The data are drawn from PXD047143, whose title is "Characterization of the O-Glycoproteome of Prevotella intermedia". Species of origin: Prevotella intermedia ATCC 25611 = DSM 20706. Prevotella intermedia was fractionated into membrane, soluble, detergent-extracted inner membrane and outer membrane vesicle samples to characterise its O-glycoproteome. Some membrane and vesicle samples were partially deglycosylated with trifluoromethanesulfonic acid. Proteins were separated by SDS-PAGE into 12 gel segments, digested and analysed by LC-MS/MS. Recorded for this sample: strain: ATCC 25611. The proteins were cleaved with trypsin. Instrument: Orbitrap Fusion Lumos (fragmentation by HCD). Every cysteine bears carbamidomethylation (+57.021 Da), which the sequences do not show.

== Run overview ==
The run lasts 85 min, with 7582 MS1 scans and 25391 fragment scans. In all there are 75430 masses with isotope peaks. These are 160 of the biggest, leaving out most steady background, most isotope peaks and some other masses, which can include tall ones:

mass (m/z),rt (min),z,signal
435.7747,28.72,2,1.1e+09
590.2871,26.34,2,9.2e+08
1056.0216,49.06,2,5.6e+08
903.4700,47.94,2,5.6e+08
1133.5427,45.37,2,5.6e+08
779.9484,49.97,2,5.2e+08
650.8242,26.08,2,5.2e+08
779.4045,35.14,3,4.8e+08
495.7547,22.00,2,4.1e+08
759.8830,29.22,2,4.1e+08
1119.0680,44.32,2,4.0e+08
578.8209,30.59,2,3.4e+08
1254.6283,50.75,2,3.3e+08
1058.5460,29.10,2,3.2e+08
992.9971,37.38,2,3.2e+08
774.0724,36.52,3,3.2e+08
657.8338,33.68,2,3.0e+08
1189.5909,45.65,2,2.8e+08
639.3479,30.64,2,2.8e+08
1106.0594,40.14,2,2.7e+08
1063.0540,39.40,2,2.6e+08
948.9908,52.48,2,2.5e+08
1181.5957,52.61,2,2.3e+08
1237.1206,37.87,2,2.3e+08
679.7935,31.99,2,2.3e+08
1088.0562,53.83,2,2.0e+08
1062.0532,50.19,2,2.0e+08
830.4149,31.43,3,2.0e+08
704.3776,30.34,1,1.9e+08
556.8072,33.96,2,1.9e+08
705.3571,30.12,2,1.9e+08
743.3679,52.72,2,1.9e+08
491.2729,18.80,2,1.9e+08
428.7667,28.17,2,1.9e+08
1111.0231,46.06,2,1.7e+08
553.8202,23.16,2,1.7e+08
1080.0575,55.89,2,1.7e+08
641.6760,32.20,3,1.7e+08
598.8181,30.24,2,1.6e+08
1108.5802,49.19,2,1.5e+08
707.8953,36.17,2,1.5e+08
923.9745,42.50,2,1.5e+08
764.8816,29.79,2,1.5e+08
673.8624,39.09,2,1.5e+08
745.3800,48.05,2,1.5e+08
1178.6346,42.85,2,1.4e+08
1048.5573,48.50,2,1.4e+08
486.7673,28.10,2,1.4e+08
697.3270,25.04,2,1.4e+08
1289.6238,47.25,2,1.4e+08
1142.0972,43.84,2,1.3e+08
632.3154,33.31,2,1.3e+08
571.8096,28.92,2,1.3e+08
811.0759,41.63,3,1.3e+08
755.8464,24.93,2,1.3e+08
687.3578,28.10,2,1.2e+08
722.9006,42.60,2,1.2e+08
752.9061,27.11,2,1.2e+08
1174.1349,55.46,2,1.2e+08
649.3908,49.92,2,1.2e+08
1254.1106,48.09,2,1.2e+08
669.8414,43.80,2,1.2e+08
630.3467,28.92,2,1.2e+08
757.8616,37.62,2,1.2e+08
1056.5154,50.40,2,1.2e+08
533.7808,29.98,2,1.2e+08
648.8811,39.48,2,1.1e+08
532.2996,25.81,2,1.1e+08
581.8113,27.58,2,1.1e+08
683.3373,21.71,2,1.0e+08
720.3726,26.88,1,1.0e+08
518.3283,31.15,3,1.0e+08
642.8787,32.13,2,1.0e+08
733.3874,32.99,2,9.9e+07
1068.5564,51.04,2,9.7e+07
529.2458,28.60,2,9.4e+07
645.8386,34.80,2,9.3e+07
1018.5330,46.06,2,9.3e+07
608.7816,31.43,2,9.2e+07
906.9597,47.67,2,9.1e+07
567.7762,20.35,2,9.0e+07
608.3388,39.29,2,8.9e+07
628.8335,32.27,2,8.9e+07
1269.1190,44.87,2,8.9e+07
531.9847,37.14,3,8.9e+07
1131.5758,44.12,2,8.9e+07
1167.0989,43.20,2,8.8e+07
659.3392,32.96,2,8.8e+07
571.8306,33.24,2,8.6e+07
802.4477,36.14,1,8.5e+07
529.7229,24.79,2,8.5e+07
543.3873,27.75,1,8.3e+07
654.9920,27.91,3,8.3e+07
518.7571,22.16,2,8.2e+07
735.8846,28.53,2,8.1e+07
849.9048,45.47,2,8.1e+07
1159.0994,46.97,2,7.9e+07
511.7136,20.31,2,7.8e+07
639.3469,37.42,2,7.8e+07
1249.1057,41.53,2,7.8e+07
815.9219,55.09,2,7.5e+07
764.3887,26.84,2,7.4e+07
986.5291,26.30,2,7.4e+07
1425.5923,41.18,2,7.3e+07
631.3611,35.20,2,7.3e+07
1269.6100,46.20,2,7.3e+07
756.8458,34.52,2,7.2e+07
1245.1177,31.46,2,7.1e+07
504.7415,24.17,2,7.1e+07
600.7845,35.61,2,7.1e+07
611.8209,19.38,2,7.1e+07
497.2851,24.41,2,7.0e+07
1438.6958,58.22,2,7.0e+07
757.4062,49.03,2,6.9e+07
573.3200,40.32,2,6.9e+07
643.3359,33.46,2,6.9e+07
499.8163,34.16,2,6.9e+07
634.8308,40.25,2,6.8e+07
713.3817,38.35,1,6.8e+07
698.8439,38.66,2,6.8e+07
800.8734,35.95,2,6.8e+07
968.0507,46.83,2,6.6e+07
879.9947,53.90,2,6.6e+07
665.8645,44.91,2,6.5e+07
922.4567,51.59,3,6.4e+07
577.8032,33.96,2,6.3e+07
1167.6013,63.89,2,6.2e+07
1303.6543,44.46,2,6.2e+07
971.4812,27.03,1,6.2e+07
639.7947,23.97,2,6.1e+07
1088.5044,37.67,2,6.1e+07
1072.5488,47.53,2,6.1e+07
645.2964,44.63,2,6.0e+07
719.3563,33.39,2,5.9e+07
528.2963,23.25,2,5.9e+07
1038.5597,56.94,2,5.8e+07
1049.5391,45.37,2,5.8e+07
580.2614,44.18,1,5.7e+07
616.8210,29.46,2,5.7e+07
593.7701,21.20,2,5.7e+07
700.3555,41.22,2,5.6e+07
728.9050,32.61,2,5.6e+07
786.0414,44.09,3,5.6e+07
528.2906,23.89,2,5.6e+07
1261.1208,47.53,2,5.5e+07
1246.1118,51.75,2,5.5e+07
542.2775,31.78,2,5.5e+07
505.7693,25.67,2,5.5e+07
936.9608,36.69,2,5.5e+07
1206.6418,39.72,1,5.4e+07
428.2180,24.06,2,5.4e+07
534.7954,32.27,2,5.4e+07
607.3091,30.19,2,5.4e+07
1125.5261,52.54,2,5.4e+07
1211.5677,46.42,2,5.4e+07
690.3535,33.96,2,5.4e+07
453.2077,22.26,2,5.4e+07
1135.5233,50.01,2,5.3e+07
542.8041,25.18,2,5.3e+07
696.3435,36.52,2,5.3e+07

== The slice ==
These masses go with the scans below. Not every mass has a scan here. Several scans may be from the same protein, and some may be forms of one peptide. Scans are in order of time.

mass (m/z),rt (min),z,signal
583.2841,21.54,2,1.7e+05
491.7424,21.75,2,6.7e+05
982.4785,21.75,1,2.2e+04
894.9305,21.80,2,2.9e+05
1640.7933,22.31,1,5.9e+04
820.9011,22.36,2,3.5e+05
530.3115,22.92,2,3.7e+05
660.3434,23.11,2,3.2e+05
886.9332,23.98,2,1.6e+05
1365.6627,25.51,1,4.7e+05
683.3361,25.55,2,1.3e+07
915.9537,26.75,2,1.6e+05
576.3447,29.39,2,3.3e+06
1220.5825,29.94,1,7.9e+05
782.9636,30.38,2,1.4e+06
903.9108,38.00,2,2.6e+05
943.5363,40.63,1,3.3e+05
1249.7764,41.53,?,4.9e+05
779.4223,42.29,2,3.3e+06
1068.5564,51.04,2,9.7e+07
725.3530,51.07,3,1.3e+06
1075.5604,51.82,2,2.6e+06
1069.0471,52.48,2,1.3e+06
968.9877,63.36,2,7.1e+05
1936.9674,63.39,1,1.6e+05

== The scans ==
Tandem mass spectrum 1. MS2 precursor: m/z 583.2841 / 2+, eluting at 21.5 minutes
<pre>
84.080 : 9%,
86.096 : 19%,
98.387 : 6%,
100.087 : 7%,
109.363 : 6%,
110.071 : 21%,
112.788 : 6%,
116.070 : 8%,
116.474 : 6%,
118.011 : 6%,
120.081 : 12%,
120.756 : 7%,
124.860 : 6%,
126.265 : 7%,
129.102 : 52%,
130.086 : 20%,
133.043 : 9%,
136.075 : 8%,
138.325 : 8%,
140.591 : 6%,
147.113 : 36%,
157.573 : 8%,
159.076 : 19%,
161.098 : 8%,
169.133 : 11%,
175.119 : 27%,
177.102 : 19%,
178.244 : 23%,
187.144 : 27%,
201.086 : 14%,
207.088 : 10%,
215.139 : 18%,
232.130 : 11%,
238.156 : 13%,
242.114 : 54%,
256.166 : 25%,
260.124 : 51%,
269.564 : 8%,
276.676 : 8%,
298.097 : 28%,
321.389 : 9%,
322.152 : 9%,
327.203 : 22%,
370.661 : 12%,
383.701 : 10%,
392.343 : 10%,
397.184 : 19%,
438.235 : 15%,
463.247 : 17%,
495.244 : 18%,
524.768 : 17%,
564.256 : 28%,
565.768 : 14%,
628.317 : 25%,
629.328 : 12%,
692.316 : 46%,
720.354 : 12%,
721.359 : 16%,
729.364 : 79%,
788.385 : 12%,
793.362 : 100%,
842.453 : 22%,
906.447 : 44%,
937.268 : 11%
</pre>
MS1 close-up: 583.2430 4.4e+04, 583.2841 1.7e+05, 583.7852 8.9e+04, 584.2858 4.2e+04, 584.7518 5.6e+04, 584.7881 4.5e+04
First choice: TGTLTQNQM[Oxidation]R
Confidence: almost certain, 99%
Source protein: P-type Ca(2+) transporter (CLI71_09455, A0A2A6EDW5)
Ion assignments: 175.119 y1 | 322.152 y2 | 564.256 y4 | 692.316 y5 | 793.362 y6 | 397.184 y6^2 | 906.447 y7 | 159.076 b2 | 260.124 b3 | 628.317 y5-CH4SO | 729.364 y6-CH4SO | 842.453 y7-CH4SO | 495.244 y8-H2O^2 | 242.114 b3-H2O | 232.130 a3 | 86.096 imm(L/I)

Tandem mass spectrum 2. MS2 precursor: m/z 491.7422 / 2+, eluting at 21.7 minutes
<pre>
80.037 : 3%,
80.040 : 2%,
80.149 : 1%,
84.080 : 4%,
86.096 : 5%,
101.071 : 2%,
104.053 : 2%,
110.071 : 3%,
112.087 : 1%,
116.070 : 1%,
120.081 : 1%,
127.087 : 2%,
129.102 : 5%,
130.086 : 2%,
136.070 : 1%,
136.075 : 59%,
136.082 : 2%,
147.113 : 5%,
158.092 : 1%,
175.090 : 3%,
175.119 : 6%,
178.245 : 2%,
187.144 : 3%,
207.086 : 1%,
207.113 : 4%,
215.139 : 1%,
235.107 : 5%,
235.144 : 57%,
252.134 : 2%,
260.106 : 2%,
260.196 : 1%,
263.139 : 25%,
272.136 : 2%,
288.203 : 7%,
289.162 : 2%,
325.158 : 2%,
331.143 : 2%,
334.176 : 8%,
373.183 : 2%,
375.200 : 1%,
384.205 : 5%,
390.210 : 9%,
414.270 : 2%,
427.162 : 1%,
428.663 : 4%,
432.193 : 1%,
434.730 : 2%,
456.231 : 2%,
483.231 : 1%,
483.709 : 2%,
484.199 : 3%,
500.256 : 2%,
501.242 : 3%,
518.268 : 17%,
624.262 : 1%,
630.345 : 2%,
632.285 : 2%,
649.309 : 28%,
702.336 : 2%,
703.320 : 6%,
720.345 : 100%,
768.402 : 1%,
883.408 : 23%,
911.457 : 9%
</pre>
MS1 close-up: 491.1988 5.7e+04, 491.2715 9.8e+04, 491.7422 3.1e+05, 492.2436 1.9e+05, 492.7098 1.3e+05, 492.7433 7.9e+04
First choice: VYAMQTNR
Confidence: almost certain, 99%
Source protein: P-type Ca(2+) transporter (CLI71_09455, A0A2A6EDW5)
Ion assignments: 175.119 y1 | 289.162 y2 | 390.210 y3 | 518.268 y4 | 649.309 y5 | 325.158 y5^2 | 720.345 y6 | 883.408 y7 | 263.139 b2 | 334.176 b3 | 158.092 y1-NH3 | 272.136 y2-NH3 | 373.183 y3-NH3 | 500.256 y4-H2O | 501.242 y4-NH3 | 632.285 y5-NH3 | 702.336 y6-H2O | 703.320 y6-NH3 | 235.144 a2 | 483.231 precursor-NH3^2 | 207.113 int. YA-CO | 235.107 int. YA | 260.106 int. MQ | 331.143 int. AMQ | 432.193 int. AMQT | 101.071 imm(Q) | 104.053 imm(M) | 112.087 imm(R-NH3) | 136.075 imm(Y)

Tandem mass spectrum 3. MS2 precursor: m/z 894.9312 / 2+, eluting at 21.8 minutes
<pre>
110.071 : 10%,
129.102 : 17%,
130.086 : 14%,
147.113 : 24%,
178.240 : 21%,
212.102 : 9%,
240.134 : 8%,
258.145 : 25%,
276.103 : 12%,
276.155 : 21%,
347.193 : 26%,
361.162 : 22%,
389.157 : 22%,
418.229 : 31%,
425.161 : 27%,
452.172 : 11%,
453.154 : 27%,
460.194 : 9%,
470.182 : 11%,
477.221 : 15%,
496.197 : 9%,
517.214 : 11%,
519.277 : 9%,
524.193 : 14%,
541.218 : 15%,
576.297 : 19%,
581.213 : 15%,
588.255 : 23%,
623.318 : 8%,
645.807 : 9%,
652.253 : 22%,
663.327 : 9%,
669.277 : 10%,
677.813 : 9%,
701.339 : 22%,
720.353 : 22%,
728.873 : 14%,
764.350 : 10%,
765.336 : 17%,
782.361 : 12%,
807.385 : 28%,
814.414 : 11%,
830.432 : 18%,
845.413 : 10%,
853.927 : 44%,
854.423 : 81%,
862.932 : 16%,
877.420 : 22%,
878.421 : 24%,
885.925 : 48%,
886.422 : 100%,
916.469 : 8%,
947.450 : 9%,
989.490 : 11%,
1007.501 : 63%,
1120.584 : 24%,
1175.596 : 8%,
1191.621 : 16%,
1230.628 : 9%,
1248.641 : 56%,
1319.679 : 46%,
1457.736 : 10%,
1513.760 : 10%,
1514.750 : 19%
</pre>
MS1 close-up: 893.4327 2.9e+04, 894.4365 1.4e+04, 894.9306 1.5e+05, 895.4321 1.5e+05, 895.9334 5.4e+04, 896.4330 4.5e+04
First choice: QM[Oxidation]GHAGAIISSGSGTAAEK
Confidence: almost certain, 99%
Source protein: Succinate--CoA ligase [ADP-forming] subunit alpha (sucD, A0A0H5B3L8)
Ion assignments: 147.113 y1 | 276.155 y2 | 347.193 y3 | 418.229 y4 | 519.277 y5 | 576.297 y6 | 663.327 y7 | 720.353 y8 | 807.385 y9 | 1007.501 y11 | 1120.584 y12 | 1191.621 y13 | 1248.641 y14 | 1319.679 y15 | 728.873 y16^2 | 1513.760 y17 | 276.103 b2 | 470.182 b4 | 541.218 b5 | 669.277 b7 | 782.361 b8 | 129.102 y1-H2O | 130.086 y1-NH3 | 258.145 y2-H2O | 989.490 y11-H2O | 1230.628 y14-H2O | 212.102 b2-CH4SO | 452.172 b4-H2O | 453.154 b4-NH3 | 477.221 b5-CH4SO | 524.193 b5-NH3 | 581.213 b6-NH3 | 652.253 b7-NH3 | 764.350 b8-H2O | 765.336 b8-NH3 | 878.421 b9-NH3 | 677.813 b15-NH3^2 | 862.932 precursor-CH4SO^2 | 885.925 precursor-H2O^2 | 886.422 precursor-NH3^2 | 110.071 imm(H)

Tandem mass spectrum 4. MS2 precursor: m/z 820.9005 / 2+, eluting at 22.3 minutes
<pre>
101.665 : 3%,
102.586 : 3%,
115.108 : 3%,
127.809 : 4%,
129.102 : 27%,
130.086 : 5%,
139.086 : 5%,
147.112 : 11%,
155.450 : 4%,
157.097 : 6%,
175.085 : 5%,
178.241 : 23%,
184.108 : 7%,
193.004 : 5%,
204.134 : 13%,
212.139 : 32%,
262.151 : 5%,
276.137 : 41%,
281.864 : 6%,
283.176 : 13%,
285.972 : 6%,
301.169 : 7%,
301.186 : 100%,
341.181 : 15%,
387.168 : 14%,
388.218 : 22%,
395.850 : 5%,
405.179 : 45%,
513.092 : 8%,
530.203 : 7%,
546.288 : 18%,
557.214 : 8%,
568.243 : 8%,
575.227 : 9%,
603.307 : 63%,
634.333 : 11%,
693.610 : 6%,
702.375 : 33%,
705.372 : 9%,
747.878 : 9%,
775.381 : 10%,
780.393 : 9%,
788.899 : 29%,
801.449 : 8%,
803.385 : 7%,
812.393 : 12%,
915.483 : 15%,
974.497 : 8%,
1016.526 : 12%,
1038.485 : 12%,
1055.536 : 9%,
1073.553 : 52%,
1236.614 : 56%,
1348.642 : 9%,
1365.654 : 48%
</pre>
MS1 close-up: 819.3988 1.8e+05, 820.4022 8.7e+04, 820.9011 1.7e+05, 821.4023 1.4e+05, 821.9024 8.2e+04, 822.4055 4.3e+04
First choice: M[Oxidation]KEYGTNVVGGTSPGK
Confidence: almost certain, 99%
Source protein: Succinate--CoA ligase [ADP-forming] subunit alpha (sucD, A0A0H5B3L8)
Ion assignments: 147.112 y1 | 204.134 y2 | 301.186 y3 | 388.218 y4 | 546.288 y6 | 603.307 y7 | 702.375 y8 | 801.449 y9 | 915.483 y10 | 1016.526 y11 | 1073.553 y12 | 1236.614 y13 | 1365.654 y14 | 276.137 b2 | 405.179 b3 | 568.243 b4 | 1038.485 b9 | 129.102 y1-H2O | 130.086 y1-NH3 | 283.176 y3-H2O | 1055.536 y12-H2O | 1348.642 y14-NH3 | 212.139 b2-CH4SO | 341.181 b3-CH4SO | 387.168 b3-H2O | 974.497 b9-CH4SO | 788.899 precursor-CH4SO^2 | 812.393 precursor-NH3^2 | 157.097 int. VG

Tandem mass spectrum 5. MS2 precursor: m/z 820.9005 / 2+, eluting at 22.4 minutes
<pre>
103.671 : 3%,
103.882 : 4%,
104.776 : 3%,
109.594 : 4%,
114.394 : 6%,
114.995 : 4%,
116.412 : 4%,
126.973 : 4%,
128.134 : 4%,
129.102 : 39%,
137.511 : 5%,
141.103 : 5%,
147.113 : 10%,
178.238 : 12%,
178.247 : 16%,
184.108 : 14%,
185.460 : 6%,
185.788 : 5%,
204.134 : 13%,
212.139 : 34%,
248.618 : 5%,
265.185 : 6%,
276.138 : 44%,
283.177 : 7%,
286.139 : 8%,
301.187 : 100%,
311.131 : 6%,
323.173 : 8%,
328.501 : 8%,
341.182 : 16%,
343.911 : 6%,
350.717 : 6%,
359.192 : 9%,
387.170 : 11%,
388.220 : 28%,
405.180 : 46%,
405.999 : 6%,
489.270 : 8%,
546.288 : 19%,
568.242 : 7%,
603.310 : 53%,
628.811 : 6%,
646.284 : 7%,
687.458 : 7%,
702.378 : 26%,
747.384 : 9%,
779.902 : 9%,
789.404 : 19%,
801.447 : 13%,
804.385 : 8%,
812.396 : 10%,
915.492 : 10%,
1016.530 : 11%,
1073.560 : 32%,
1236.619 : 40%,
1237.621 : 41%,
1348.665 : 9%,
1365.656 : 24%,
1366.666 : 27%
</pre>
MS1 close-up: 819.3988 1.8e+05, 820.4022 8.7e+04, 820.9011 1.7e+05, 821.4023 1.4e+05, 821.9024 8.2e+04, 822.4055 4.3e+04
Same precursor as scan 4 and at about the same time. Shared peaks include that scan's y7, y8, y9, y10, y11, y12, y13 and y14.
First choice: M[Oxidation]KEYGTNVVGGTSPGK
Confidence: almost certain, 99%
Source protein: Succinate--CoA ligase [ADP-forming] subunit alpha (sucD, A0A0H5B3L8)
Ion assignments: 147.113 y1 | 204.134 y2 | 301.187 y3 | 388.220 y4 | 489.270 y5 | 546.288 y6 | 603.310 y7 | 702.378 y8 | 801.447 y9 | 915.492 y10 | 1016.530 y11 | 1073.560 y12 | 1236.619 y13 | 1365.656 y14 | 747.384 y15^2 | 276.138 b2 | 405.180 b3 | 568.242 b4 | 129.102 y1-H2O | 283.177 y3-H2O | 212.139 b2-CH4SO | 341.182 b3-CH4SO | 387.170 b3-H2O | 286.139 int. TSP | 1237.621 y13+i | 1366.666 y14+i

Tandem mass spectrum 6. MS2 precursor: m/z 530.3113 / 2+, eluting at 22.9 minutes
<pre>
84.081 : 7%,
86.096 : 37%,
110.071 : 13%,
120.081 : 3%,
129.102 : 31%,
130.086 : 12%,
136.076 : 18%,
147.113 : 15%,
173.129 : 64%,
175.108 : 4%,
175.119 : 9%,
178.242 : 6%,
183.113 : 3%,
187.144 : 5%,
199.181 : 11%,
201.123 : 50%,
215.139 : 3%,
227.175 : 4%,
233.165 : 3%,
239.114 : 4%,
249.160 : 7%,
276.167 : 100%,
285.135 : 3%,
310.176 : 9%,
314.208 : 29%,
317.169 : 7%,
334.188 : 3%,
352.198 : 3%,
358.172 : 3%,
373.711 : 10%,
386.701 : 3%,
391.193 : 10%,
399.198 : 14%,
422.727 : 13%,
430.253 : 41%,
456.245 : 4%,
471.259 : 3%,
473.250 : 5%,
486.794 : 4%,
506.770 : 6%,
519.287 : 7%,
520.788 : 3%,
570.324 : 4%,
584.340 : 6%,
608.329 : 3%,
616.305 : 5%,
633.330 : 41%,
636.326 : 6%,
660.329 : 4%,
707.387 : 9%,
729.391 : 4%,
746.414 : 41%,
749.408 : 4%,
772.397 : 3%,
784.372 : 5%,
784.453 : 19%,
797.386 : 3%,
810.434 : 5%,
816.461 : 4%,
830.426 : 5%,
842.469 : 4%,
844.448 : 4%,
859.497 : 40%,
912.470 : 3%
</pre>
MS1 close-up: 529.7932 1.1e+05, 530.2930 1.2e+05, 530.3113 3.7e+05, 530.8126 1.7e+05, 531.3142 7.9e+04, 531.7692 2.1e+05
First choice: SILINKDTR
Confidence: almost certain, 99%
Source protein: Succinate--CoA ligase [ADP-forming] subunit alpha (sucD, A0A0H5B3L8)
Ion assignments: 175.119 y1 | 276.167 y2 | 391.193 y3 | 519.287 y4 | 633.330 y5 | 317.169 y5^2 | 746.414 y6 | 373.711 y6^2 | 859.497 y7 | 430.253 y7^2 | 486.794 y8^2 | 201.123 b2 | 314.208 b3 | 784.453 b7 | 616.305 y5-NH3 | 729.391 y6-NH3 | 842.469 y7-NH3 | 183.113 b2-H2O | 173.129 a2 | 199.181 int. IL-CO | 227.175 int. IL | 358.172 int. NKD | 471.259 int. INKD | 84.081 imm(K-NH3) | 86.096 imm(L/I)

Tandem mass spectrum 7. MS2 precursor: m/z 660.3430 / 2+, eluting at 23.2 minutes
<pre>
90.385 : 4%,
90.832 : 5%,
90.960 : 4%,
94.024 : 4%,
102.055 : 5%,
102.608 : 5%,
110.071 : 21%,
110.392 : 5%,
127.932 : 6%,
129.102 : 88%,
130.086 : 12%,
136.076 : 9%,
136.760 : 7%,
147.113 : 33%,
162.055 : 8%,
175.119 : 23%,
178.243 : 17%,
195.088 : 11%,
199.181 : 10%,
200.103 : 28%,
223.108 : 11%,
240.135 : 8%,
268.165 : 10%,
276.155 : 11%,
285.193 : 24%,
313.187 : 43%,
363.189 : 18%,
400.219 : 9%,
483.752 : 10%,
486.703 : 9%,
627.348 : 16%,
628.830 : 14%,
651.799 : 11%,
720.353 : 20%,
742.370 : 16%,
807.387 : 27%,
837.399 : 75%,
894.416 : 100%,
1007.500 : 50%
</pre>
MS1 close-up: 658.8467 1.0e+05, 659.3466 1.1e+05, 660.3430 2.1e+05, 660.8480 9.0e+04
Compared with scan 3, the neutral mass is about 469.18 Da lighter. Recurring here: that scan's y1, y2, y8, y9 and y11. Moved by the same mass: that scan's b7 to 200.103 (b3 here), b8 to 313.187 (b4 here).
First choice: AGAIISSGSGTAAEK
Confidence: almost certain, 99%
Source protein: Succinate--CoA ligase [ADP-forming] subunit alpha (sucD, A0A0H5B3L8)
Ion assignments: 147.113 y1 | 276.155 y2 | 720.353 y8 | 807.387 y9 | 894.416 y10 | 1007.500 y11 | 200.103 b3 | 313.187 b4 | 129.102 y1-H2O | 130.086 y1-NH3 | 400.219 y4-H2O | 285.193 a4 | 102.055 imm(E)

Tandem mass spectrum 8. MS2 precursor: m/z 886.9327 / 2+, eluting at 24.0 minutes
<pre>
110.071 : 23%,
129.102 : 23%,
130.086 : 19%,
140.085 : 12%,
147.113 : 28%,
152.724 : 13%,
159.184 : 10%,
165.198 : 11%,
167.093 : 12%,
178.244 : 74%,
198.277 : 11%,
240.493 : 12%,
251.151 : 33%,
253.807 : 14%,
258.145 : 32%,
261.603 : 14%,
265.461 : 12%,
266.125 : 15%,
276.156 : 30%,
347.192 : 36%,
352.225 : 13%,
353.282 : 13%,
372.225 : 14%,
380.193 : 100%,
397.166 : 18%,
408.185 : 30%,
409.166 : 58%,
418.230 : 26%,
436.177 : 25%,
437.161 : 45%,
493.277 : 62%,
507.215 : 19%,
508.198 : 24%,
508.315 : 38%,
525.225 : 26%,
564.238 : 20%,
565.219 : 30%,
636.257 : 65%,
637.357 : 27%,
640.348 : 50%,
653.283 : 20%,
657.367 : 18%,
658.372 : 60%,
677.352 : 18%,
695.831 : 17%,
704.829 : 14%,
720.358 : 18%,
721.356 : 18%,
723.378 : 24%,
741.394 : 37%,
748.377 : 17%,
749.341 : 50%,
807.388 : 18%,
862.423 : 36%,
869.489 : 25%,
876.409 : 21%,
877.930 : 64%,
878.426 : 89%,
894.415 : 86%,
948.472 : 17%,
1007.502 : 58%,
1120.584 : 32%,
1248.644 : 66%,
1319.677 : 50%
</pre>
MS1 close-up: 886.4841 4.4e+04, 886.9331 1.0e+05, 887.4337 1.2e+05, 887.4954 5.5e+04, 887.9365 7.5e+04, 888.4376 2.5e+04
Compared with scan 3, this peptide measures about 16.00 Da lighter. Shared peaks include scan 3's y3, y4, y8, y9, y11, y12, y14 and y15. Moved by the same mass: that scan's b5 to 525.225, b7 to 653.283.
First choice: QMGHAGAIISSGSGTAAEK
Confidence: almost certain, 99%
Source protein: Succinate--CoA ligase [ADP-forming] subunit alpha (sucD, A0A0H5B3L8)
Ion assignments: 147.113 y1 | 276.156 y2 | 347.192 y3 | 418.230 y4 | 720.358 y8 | 807.388 y9 | 894.415 y10 | 1007.502 y11 | 1120.584 y12 | 1248.644 y14 | 1319.677 y15 | 525.225 b5 | 653.283 b7 | 129.102 y1-H2O | 130.086 y1-NH3 | 258.145 y2-H2O | 876.409 y10-H2O | 748.377 y17-H2O^2 | 436.177 b4-H2O | 437.161 b4-NH3 | 507.215 b5-H2O | 508.198 b5-NH3 | 564.238 b6-H2O | 565.219 b6-NH3 | 636.257 b7-NH3 | 749.341 b8-NH3 | 862.423 b9-NH3 | 948.472 b10-H2O | 704.829 b16-H2O^2 | 877.930 precursor-H2O^2 | 878.426 precursor-NH3^2 | 266.125 int. GHA | 397.166 int. MGHA | 110.071 imm(H)

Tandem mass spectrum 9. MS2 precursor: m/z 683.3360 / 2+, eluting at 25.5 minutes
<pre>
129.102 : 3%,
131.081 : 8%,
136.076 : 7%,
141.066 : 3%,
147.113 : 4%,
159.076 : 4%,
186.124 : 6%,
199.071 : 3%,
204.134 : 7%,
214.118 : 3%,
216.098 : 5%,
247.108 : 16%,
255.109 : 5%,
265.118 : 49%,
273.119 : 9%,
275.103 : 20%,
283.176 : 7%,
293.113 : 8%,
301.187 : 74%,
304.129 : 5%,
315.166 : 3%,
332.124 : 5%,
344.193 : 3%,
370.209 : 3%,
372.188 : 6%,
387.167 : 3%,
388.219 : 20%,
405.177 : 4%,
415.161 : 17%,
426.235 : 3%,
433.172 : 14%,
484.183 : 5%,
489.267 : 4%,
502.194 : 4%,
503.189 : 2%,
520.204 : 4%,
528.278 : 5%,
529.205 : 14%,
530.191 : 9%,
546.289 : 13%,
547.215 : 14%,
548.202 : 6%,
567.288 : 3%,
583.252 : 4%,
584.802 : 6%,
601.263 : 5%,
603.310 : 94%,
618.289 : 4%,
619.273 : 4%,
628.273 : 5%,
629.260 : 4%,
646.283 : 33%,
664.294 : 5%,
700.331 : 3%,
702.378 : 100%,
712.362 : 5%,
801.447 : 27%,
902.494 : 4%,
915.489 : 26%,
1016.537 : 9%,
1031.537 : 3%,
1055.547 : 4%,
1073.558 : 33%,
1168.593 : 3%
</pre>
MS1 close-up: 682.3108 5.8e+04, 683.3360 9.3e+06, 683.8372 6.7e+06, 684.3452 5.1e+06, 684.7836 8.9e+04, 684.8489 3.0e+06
Compared with scan 4, the neutral mass is about 275.13 Da lighter. Shared peaks include scan 4's y4, y6, y7, y8, y9, y10, y11 and y12. Moved by the same mass: that scan's b4 to 293.113 (b2 here).
First choice: EYGTNVVGGTSPGK
Confidence: almost certain, 99%
Source protein: Succinate--CoA ligase [ADP-forming] subunit alpha (sucD, A0A0H5B3L8)
Ion assignments: 147.113 y1 | 204.134 y2 | 301.187 y3 | 388.219 y4 | 489.267 y5 | 546.289 y6 | 603.310 y7 | 702.378 y8 | 801.447 y9 | 915.489 y10 | 1016.537 y11 | 1073.558 y12 | 293.113 b2 | 664.294 b6 | 129.102 y1-H2O | 186.124 y2-H2O | 283.176 y3-H2O | 370.209 y4-H2O | 528.278 y6-H2O | 1055.547 y12-H2O | 275.103 b2-H2O | 332.124 b3-H2O | 433.172 b4-H2O | 547.215 b5-H2O | 548.202 b5-NH3 | 646.283 b6-H2O | 265.118 a2 | 131.081 int. GT-CO | 141.066 int. GT-H2O | 159.076 int. GT | 214.118 int. NV | 216.098 int. TN | 255.109 int. GTN-H2O | 273.119 int. GTN | 315.166 int. TNV | 372.188 int. GTNV | 136.076 imm(Y)

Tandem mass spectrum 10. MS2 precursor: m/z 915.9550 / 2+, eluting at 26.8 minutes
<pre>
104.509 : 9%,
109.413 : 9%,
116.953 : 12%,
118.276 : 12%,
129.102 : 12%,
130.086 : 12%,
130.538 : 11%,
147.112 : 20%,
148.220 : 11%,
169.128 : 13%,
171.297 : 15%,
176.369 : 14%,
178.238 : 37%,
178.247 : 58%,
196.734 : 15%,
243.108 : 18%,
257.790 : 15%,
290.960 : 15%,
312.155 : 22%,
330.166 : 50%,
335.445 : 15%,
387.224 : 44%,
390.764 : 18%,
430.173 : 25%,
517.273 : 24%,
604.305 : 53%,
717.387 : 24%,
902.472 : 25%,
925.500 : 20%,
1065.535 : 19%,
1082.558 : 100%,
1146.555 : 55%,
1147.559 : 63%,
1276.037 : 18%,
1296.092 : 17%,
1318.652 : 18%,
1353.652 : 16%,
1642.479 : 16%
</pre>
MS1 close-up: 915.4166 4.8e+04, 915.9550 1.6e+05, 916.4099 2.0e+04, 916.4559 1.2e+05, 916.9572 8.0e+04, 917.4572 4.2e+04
First choice: ITDLNQPM[Oxidation]GQLSGGQQK
Confidence: highly likely, 90%
Source protein: ABC transporter (CUC04_08810, A0A2G9ICH5)
Ion assignments: 147.112 y1 | 517.273 y5 | 604.305 y6 | 717.387 y7 | 902.472 y9 | 1146.555 y11 | 330.166 b3 | 129.102 y1-H2O | 130.086 y1-NH3 | 1082.558 y11-CH4SO | 312.155 b3-H2O | 1353.652 b13-H2O | 243.108 int. GGQ | 430.173 int. QPM[Oxidation]G | 1147.559 y11+i

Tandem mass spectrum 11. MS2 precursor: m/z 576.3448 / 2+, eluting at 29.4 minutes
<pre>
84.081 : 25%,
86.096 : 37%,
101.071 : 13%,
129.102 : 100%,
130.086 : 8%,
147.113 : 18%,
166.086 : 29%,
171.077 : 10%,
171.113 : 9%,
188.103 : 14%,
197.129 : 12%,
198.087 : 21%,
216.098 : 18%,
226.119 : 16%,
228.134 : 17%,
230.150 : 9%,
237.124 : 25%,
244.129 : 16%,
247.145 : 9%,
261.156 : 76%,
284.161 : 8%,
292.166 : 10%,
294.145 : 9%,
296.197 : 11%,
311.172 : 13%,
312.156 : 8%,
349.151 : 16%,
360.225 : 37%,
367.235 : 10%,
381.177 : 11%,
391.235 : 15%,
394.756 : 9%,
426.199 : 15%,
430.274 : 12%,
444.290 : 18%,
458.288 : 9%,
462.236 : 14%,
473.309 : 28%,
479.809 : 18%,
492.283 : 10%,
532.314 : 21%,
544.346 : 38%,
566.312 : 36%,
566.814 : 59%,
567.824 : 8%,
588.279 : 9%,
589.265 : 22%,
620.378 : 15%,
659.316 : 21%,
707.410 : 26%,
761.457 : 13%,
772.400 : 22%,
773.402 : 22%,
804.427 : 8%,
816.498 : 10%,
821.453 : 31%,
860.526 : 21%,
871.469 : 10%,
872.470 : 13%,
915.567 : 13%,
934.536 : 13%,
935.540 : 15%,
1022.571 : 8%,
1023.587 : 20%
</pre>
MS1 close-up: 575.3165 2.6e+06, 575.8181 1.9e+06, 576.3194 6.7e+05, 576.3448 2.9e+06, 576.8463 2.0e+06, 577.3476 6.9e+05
First choice: KYVTKPVVAF
Confidence: almost certain, 99%
Source protein: Succinate--CoA ligase [ADP-forming] subunit alpha (sucD, A0A0H5B3L8)
Ion assignments: 166.086 y1 | 237.124 y2 | 532.314 y5 | 761.457 y7 | 860.526 y8 | 1023.587 y9 | 292.166 b2 | 391.235 b3 | 492.283 b4 | 620.378 b5 | 816.498 b7 | 915.567 b8 | 458.288 b8^2 | 84.081 imm(K-NH3)

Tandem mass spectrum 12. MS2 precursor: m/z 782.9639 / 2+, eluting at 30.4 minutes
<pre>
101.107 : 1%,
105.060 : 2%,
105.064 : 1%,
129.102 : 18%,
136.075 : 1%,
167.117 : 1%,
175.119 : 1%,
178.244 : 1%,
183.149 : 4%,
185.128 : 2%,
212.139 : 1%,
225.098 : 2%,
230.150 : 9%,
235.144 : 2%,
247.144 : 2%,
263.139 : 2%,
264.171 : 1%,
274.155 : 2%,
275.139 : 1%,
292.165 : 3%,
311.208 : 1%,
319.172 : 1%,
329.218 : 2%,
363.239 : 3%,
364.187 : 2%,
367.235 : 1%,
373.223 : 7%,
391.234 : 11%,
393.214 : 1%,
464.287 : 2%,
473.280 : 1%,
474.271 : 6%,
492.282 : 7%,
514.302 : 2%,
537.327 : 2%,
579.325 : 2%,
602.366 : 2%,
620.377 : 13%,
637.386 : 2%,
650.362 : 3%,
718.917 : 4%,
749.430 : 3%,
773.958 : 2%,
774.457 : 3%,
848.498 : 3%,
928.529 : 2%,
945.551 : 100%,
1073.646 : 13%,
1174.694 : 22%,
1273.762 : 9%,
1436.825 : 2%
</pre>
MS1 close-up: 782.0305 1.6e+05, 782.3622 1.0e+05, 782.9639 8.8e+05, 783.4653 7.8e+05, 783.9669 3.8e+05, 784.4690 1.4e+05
Relative to scan 11, the neutral mass is about 413.24 Da heavier. The peaks in common include that scan's b2, b3, b4 and b5. Shifted by that mass: scan 11's y1 to 579.325 (y5 here), y2 to 650.362 (y6 here), y5 to 945.551 (y9 here), y7 to 1174.694 (y11 here), y8 to 1273.762 (y12 here).
First choice: KYVTKPVVAFISGR
Confidence: almost certain, 99%
Source protein: Succinate--CoA ligase [ADP-forming] subunit alpha (sucD, A0A0H5B3L8)
Ion assignments: 175.119 y1 | 319.172 y3 | 579.325 y5 | 650.362 y6 | 749.430 y7 | 848.498 y8 | 945.551 y9 | 473.280 y9^2 | 1073.646 y10 | 537.327 y10^2 | 1174.694 y11 | 1273.762 y12 | 637.386 y12^2 | 1436.825 y13 | 718.917 y13^2 | 292.165 b2 | 391.234 b3 | 492.282 b4 | 620.377 b5 | 928.529 y9-NH3 | 274.155 b2-H2O | 275.139 b2-NH3 | 373.223 b3-H2O | 474.271 b4-H2O | 602.366 b5-H2O | 101.107 a1 | 264.171 a2 | 363.239 a3 | 464.287 a4 | 773.958 precursor-H2O^2 | 774.457 precursor-NH3^2 | 212.139 int. TK-H2O | 230.150 int. TK | 235.144 int. YV-CO | 263.139 int. YV | 311.208 int. VTK-H2O | 329.218 int. VTK | 364.187 int. YVT | 367.235 int. PVVA | 514.302 int. PVVAF | 136.075 imm(Y)

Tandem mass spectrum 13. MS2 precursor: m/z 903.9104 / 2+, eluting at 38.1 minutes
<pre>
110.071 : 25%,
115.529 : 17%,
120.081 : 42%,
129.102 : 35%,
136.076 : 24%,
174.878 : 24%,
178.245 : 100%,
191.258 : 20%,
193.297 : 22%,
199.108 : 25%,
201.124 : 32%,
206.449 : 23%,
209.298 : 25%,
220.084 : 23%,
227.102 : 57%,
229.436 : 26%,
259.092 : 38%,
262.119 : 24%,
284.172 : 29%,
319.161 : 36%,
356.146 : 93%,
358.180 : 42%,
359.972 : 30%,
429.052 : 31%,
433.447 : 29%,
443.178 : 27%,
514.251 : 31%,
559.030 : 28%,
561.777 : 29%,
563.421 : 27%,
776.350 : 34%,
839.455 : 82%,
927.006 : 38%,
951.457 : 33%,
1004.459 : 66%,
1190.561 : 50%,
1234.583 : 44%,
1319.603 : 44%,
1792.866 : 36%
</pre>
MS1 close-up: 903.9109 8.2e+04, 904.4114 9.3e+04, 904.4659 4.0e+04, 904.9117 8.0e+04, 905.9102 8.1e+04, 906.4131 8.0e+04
First choice: FNPEESVLDACFNHK
Confidence: highly likely, 90%
Source protein: ABC transporter (CUC04_08810, A0A2G9ICH5)
Ion assignments: 284.172 y2 | 776.350 y6 | 1004.459 y8 | 1190.561 y10 | 1319.603 y11 | 262.119 b2 | 129.102 y1-H2O | 356.146 int. PEE | 443.178 int. PEES | 110.071 imm(H) | 120.081 imm(F)

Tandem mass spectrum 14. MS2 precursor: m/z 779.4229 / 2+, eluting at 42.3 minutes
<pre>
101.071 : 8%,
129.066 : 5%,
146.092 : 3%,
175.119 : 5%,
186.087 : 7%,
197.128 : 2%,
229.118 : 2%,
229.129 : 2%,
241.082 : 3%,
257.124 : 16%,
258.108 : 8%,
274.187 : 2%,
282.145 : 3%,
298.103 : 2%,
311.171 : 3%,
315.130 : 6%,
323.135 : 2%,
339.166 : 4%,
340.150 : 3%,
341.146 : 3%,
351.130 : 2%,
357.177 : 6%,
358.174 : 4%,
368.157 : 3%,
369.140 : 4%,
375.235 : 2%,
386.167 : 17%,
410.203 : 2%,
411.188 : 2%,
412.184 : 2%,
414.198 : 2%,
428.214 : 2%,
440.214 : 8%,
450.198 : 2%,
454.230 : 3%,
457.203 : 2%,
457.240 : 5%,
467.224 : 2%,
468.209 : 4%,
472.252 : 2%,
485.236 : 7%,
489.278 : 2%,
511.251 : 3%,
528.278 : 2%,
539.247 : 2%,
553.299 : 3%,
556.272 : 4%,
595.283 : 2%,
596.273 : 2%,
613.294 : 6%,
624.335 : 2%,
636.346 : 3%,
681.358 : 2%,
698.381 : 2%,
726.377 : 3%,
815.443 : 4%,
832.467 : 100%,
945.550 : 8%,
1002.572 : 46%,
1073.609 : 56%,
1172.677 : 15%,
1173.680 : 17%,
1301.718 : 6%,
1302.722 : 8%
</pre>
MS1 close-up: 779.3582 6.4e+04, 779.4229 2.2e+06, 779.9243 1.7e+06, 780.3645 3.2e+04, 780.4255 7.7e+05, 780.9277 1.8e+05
First choice: AGQEVAGIPVFNTVR
Confidence: almost certain, 99%
Source protein: Succinate--CoA ligase [ADP-forming] subunit alpha (sucD, A0A0H5B3L8)
Ion assignments: 175.119 y1 | 274.187 y2 | 375.235 y3 | 489.278 y4 | 636.346 y5 | 832.467 y7 | 945.550 y8 | 1002.572 y9 | 1073.609 y10 | 1172.677 y11 | 1301.718 y12 | 129.066 b2 | 257.124 b3 | 386.167 b4 | 485.236 b5 | 556.272 b6 | 613.294 b7 | 726.377 b8 | 472.252 y4-NH3 | 815.443 y7-NH3 | 368.157 b4-H2O | 369.140 b4-NH3 | 467.224 b5-H2O | 468.209 b5-NH3 | 539.247 b6-NH3 | 595.283 b7-H2O | 596.273 b7-NH3 | 101.071 a2 | 229.129 a3 | 358.174 a4 | 457.240 a5 | 528.278 a6 | 698.381 a8 | 186.087 int. GQ | 197.128 int. PV | 229.118 int. EV | 258.108 int. QE | 315.130 int. GQE | 339.166 int. QEV-H2O | 357.177 int. QEV | 414.198 int. GQEV | 428.214 int. QEVA | 1173.680 y11+i | 1302.722 y12+i

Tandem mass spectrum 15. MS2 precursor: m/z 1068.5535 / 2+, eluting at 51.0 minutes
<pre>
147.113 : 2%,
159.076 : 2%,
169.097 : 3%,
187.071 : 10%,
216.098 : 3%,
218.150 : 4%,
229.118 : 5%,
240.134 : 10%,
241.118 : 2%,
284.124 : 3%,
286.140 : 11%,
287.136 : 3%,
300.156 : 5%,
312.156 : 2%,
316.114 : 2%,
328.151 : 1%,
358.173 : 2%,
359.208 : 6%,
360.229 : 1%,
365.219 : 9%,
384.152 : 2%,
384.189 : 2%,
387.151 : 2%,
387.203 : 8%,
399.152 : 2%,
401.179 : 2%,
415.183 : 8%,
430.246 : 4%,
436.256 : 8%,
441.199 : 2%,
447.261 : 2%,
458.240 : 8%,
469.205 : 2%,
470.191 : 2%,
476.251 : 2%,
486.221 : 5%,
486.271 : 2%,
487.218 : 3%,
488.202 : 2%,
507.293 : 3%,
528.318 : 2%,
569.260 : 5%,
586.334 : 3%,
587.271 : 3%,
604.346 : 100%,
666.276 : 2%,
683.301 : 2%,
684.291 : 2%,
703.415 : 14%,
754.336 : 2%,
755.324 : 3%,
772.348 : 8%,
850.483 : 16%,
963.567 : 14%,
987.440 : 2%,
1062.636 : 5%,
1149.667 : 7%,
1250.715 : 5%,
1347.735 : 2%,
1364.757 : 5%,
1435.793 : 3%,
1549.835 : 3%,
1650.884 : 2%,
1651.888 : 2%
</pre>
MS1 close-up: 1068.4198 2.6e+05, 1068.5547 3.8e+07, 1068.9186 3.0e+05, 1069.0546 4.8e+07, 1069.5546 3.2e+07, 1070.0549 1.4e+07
First choice: DAVEATNANTSVIFVPAAFAK
Confidence: almost certain, 99%
Source protein: Succinate--CoA ligase [ADP-forming] subunit alpha (sucD, A0A0H5B3L8)
Ion assignments: 147.113 y1 | 218.150 y2 | 365.219 y3 | 436.256 y4 | 507.293 y5 | 604.346 y6 | 703.415 y7 | 850.483 y8 | 963.567 y9 | 1062.636 y10 | 1149.667 y11 | 1250.715 y12 | 1364.757 y13 | 1435.793 y14 | 1549.835 y15 | 1650.884 y16 | 187.071 b2 | 286.140 b3 | 415.183 b4 | 486.221 b5 | 587.271 b6 | 772.348 b8 | 987.440 b10 | 1347.735 y13-NH3 | 569.260 b6-H2O | 683.301 b7-H2O | 754.336 b8-H2O | 755.324 b8-NH3 | 159.076 a2 | 169.097 int. PA | 216.098 int. TN | 229.118 int. VE | 240.134 int. PAA | 287.136 int. ATN | 300.156 int. AVE | 358.173 int. ATNA | 360.229 int. VIF | 387.203 int. PAAF | 401.179 int. TNAN | 447.261 int. SVIF | 458.240 int. PAAFA | 1651.888 y16+i

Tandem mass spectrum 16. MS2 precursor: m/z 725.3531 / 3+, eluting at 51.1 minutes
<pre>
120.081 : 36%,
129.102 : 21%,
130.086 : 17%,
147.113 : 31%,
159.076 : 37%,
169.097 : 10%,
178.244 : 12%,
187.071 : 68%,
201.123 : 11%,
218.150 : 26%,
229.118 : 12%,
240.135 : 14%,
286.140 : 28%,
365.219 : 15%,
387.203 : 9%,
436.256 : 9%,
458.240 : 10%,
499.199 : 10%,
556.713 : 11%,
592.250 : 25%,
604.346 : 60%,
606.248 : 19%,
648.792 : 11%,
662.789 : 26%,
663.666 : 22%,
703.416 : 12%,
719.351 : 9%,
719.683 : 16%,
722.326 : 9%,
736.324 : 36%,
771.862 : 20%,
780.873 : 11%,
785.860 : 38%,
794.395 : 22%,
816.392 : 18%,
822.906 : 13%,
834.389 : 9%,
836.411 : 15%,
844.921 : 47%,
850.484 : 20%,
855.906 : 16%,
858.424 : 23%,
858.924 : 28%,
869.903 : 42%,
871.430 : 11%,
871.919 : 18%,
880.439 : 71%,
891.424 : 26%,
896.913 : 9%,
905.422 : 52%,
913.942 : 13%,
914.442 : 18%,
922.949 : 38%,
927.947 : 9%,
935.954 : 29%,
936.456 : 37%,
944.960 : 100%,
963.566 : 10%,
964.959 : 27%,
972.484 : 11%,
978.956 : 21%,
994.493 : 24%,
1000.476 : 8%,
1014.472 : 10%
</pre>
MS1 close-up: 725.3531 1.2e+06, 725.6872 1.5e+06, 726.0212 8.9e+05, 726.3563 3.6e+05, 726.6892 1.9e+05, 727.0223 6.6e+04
First choice: not identified

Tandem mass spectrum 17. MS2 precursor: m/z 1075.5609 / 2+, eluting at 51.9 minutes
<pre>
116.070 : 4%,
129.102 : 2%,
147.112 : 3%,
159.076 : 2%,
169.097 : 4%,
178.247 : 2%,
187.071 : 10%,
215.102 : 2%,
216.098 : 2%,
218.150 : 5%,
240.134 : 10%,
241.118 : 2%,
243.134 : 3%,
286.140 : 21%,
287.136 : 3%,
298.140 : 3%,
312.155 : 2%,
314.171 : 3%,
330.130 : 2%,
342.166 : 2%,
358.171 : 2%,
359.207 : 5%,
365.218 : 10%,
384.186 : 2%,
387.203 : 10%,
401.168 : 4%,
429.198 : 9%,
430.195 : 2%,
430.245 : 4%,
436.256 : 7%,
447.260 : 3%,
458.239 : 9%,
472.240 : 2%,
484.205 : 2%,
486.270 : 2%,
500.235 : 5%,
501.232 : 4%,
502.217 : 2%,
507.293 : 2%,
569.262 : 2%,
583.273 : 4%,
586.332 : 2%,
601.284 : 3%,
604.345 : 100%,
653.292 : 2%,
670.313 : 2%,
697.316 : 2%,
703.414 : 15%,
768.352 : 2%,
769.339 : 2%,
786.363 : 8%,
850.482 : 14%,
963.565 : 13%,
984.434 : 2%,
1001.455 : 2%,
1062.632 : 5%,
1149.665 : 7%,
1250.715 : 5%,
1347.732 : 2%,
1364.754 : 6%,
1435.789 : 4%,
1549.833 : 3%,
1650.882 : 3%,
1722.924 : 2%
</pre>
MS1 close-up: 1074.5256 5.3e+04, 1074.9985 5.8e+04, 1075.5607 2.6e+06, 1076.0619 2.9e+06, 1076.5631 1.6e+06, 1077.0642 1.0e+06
Against scan 15, this peptide measures about 14.01 Da heavier. The peaks in common include scan 15's y9, y10, y11, y12, y13, y14, y15 and y16. Shifted by that mass: scan 15's b4 to 429.198, b5 to 500.235, b6 to 601.284, b8 to 786.363, b10 to 1001.455.
First choice: DAVE[Methyl]ATNANTSVIFVPAAFAK
Confidence: highly likely, 90%
Source protein: Succinate--CoA ligase [ADP-forming] subunit alpha (sucD, A0A0H5B3L8)
Ion assignments: 147.112 y1 | 218.150 y2 | 365.218 y3 | 436.256 y4 | 507.293 y5 | 604.345 y6 | 703.414 y7 | 850.482 y8 | 963.565 y9 | 1062.632 y10 | 1149.665 y11 | 1250.715 y12 | 1364.754 y13 | 1435.789 y14 | 1549.833 y15 | 1650.882 y16 | 187.071 b2 | 286.140 b3 | 429.198 b4 | 500.235 b5 | 601.284 b6 | 786.363 b8 | 1001.455 b10 | 129.102 y1-H2O | 1347.732 y13-NH3 | 583.273 b6-H2O | 697.316 b7-H2O | 768.352 b8-H2O | 769.339 b8-NH3 | 984.434 b10-NH3 | 159.076 a2 | 472.240 a5 | 169.097 int. PA | 215.102 int. E[Methyl]A | 216.098 int. TN | 240.134 int. PAA | 243.134 int. VE[Methyl] | 287.136 int. ATN | 314.171 int. AVE[Methyl] | 358.171 int. ATNA | 387.203 int. PAAF | 430.195 int. E[Methyl]ATN | 447.260 int. SVIF | 458.239 int. PAAFA

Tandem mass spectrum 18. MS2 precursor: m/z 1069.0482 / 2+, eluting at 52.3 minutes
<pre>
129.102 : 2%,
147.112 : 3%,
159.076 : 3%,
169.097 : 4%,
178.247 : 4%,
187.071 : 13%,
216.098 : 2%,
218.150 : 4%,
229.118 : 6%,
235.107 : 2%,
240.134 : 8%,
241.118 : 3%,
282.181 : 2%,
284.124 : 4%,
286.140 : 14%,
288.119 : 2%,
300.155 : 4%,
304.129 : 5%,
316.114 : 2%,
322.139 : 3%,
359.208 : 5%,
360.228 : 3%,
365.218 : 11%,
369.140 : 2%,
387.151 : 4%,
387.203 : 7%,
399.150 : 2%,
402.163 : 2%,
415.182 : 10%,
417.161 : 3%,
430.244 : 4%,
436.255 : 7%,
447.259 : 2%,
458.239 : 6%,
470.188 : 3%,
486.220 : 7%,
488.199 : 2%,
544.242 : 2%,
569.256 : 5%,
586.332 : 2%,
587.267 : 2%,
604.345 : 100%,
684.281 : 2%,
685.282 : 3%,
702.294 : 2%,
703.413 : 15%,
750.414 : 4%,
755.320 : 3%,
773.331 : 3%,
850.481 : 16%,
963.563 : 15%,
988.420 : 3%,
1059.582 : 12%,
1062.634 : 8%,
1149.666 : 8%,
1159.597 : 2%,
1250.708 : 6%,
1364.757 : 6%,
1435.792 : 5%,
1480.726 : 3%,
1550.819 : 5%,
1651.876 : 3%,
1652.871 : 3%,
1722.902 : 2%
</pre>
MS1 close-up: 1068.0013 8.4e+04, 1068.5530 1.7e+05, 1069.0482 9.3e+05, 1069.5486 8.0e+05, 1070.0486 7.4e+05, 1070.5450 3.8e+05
Relative to scan 15, this peptide measures about 0.99 Da heavier. The peaks in common include scan 15's y7, y8, y9, y10, y11, y12, y13 and y14. Moved by the same mass: that scan's b8 to 773.331, b10 to 988.420, y15 to 1550.819, y16 to 1651.876.
First choice: DAVEATN[Deamidated]ANTSVIFVPAAFAK
Confidence: almost certain, 99%
Source protein: Succinate--CoA ligase [ADP-forming] subunit alpha (sucD, A0A0H5B3L8)
Ion assignments: 147.112 y1 | 218.150 y2 | 365.218 y3 | 436.255 y4 | 604.345 y6 | 703.413 y7 | 850.481 y8 | 963.563 y9 | 1062.634 y10 | 1149.666 y11 | 1250.708 y12 | 1364.757 y13 | 1435.792 y14 | 1550.819 y15 | 1651.876 y16 | 1722.902 y17 | 187.071 b2 | 286.140 b3 | 415.182 b4 | 486.220 b5 | 587.267 b6 | 702.294 b7 | 773.331 b8 | 988.420 b10 | 129.102 y1-H2O | 569.256 b6-H2O | 684.281 b7-H2O | 755.320 b8-H2O | 159.076 a2 | 169.097 int. PA | 216.098 int. NT | 229.118 int. VE | 240.134 int. PAA | 288.119 int. ATN[Deamidated] | 300.155 int. AVE | 360.228 int. VIF | 387.203 int. PAAF | 402.163 int. TN[Deamidated]AN | 417.161 int. EATN[Deamidated] | 447.259 int. SVIF | 458.239 int. PAAFA | 1652.871 y16+i

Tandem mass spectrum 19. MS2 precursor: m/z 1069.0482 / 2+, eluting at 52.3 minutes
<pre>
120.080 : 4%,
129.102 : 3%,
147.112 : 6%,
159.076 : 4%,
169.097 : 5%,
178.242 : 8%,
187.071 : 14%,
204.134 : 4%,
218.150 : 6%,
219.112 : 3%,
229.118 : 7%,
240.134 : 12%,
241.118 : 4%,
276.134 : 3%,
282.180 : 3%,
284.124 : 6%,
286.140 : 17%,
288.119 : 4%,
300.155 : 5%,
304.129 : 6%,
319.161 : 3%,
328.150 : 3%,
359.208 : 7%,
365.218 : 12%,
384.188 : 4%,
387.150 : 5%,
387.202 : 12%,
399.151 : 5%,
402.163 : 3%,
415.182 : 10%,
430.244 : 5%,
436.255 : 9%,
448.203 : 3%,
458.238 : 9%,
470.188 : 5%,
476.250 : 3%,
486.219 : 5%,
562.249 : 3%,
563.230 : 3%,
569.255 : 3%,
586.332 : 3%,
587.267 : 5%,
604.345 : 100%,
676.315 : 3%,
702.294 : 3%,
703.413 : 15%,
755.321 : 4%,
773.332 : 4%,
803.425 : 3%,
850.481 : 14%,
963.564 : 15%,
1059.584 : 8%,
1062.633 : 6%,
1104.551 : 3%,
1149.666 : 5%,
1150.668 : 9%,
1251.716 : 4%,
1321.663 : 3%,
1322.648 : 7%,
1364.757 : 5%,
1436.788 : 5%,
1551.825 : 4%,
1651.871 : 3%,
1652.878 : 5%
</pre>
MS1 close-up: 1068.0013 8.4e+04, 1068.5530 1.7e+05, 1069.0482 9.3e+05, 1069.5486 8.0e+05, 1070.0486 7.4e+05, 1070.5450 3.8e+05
The same precursor as scan 18 and at about the same time. The peaks in common include that scan's y6, y7, y8, y9, y10, y11, y13 and y16.
First choice: DAVEATN[Deamidated]ANTSVIFVPAAFAK
Confidence: highly likely, 95%
Source protein: Succinate--CoA ligase [ADP-forming] subunit alpha (sucD, A0A0H5B3L8)
Ion assignments: 147.112 y1 | 218.150 y2 | 365.218 y3 | 436.255 y4 | 604.345 y6 | 703.413 y7 | 850.481 y8 | 963.564 y9 | 1062.633 y10 | 1149.666 y11 | 1364.757 y13 | 1651.871 y16 | 187.071 b2 | 286.140 b3 | 415.182 b4 | 486.219 b5 | 587.267 b6 | 702.294 b7 | 773.332 b8 | 129.102 y1-H2O | 569.255 b6-H2O | 755.321 b8-H2O | 159.076 a2 | 169.097 int. PA | 219.112 int. AF | 229.118 int. VE | 240.134 int. PAA | 288.119 int. ATN[Deamidated] | 300.155 int. AVE | 387.202 int. PAAF | 402.163 int. TN[Deamidated]AN | 458.238 int. PAAFA | 120.080 imm(F) | 1652.878 y16+i

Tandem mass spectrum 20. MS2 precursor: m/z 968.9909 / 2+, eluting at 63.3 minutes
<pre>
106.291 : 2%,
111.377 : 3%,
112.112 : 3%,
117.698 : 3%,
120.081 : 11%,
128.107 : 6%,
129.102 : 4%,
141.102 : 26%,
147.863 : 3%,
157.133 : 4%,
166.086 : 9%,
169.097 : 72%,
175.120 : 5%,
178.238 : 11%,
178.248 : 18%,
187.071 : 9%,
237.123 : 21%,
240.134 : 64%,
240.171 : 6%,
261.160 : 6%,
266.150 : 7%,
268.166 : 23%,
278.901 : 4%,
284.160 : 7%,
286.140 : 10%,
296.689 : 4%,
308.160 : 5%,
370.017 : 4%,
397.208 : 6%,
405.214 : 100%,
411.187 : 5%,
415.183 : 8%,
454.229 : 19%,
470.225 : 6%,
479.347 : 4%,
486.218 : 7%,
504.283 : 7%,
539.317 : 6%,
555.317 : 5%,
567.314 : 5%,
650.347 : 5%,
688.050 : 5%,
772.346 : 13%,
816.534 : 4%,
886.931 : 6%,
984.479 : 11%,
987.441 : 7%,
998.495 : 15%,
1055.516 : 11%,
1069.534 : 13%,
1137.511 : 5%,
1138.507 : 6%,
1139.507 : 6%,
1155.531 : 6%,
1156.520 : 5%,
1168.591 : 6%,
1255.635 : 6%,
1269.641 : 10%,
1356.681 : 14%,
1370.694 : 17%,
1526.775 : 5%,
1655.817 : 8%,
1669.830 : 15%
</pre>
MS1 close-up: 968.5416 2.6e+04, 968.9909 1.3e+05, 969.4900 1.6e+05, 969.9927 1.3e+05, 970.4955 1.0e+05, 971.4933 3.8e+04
Compared with scan 15, the neutral mass is about 199.13 Da lighter. Shared peaks include that scan's b2, b3, b4, b5, b8 and b10. Shifted by that mass: that scan's y4 to 237.123 (y2 here), y5 to 308.160 (y3 here), y6 to 405.214 (y4 here), y7 to 504.283 (y5 here).
First choice: DAVEATNANTSVIFVPAAF
Confidence: almost certain, 99%
Source protein: Succinate--CoA ligase [ADP-forming] subunit alpha (sucD, A0A0H5B3L8)
Ion assignments: 166.086 y1 | 237.123 y2 | 308.160 y3 | 405.214 y4 | 504.283 y5 | 187.071 b2 | 286.140 b3 | 415.183 b4 | 486.218 b5 | 772.346 b8 | 987.441 b10 | 1155.531 b12-H2O | 1156.520 b12-NH3 | 240.134 int. PAA | 268.166 int. VPA | 120.081 imm(F)

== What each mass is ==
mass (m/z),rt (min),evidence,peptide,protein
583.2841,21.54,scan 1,TGTLTQNQM[Oxidation]R,P-type Ca(2+) transporter (A0A2A6EDW5)
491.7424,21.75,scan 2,VYAMQTNR,P-type Ca(2+) transporter (A0A2A6EDW5)
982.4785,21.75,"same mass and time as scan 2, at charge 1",VYAMQTNR,P-type Ca(2+) transporter (A0A2A6EDW5)
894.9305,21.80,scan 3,QM[Oxidation]GHAGAIISSGSGTAAEK,sucD
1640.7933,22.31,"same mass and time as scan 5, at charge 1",M[Oxidation]KEYGTNVVGGTSPGK,sucD
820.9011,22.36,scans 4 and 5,M[Oxidation]KEYGTNVVGGTSPGK,sucD
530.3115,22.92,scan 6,SILINKDTR,sucD
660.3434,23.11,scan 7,AGAIISSGSGTAAEK,sucD
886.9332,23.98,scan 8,QMGHAGAIISSGSGTAAEK,sucD
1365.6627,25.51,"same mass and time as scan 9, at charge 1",EYGTNVVGGTSPGK,sucD
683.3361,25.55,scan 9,EYGTNVVGGTSPGK,sucD
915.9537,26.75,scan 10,ITDLNQPM[Oxidation]GQLSGGQQK,ABC transporter (A0A2G9ICH5)
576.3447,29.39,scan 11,KYVTKPVVAF,sucD
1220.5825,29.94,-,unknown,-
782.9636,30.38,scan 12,KYVTKPVVAFISGR,sucD
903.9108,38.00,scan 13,FNPEESVLDACFNHK,ABC transporter (A0A2G9ICH5)
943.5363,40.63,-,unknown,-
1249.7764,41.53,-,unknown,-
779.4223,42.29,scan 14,AGQEVAGIPVFNTVR,sucD
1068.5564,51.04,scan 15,DAVEATNANTSVIFVPAAFAK,sucD
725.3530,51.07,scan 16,unknown,-
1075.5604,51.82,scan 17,DAVE[Methyl]ATNANTSVIFVPAAFAK,sucD
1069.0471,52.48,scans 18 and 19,DAVEATN[Deamidated]ANTSVIFVPAAFAK,sucD
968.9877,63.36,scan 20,DAVEATNANTSVIFVPAAF,sucD
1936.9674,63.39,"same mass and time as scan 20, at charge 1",DAVEATNANTSVIFVPAAF,sucD

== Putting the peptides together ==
- Scans 1 and 2: 2 peptides of P-type Ca(2+) transporter (CLI71_09455, A0A2A6EDW5). These scans cover residues 338-355 of its 901 residues.
- Scans 3, 4, 5, 6, 7, 8, 9, 11, 12, 14, 15, 17, 18, 19 and 20: 10 peptides of Succinate--CoA ligase [ADP-forming] subunit alpha (sucD, A0A0H5B3L8). These scans cover residues 2-10, 28-79, 224-237 and 244-262 of its 290 residues.
- Scans 10 and 13: 2 peptides of ABC transporter (CUC04_08810, A0A2G9ICH5). These scans cover residues 80-94 and 112-128 of its 593 residues.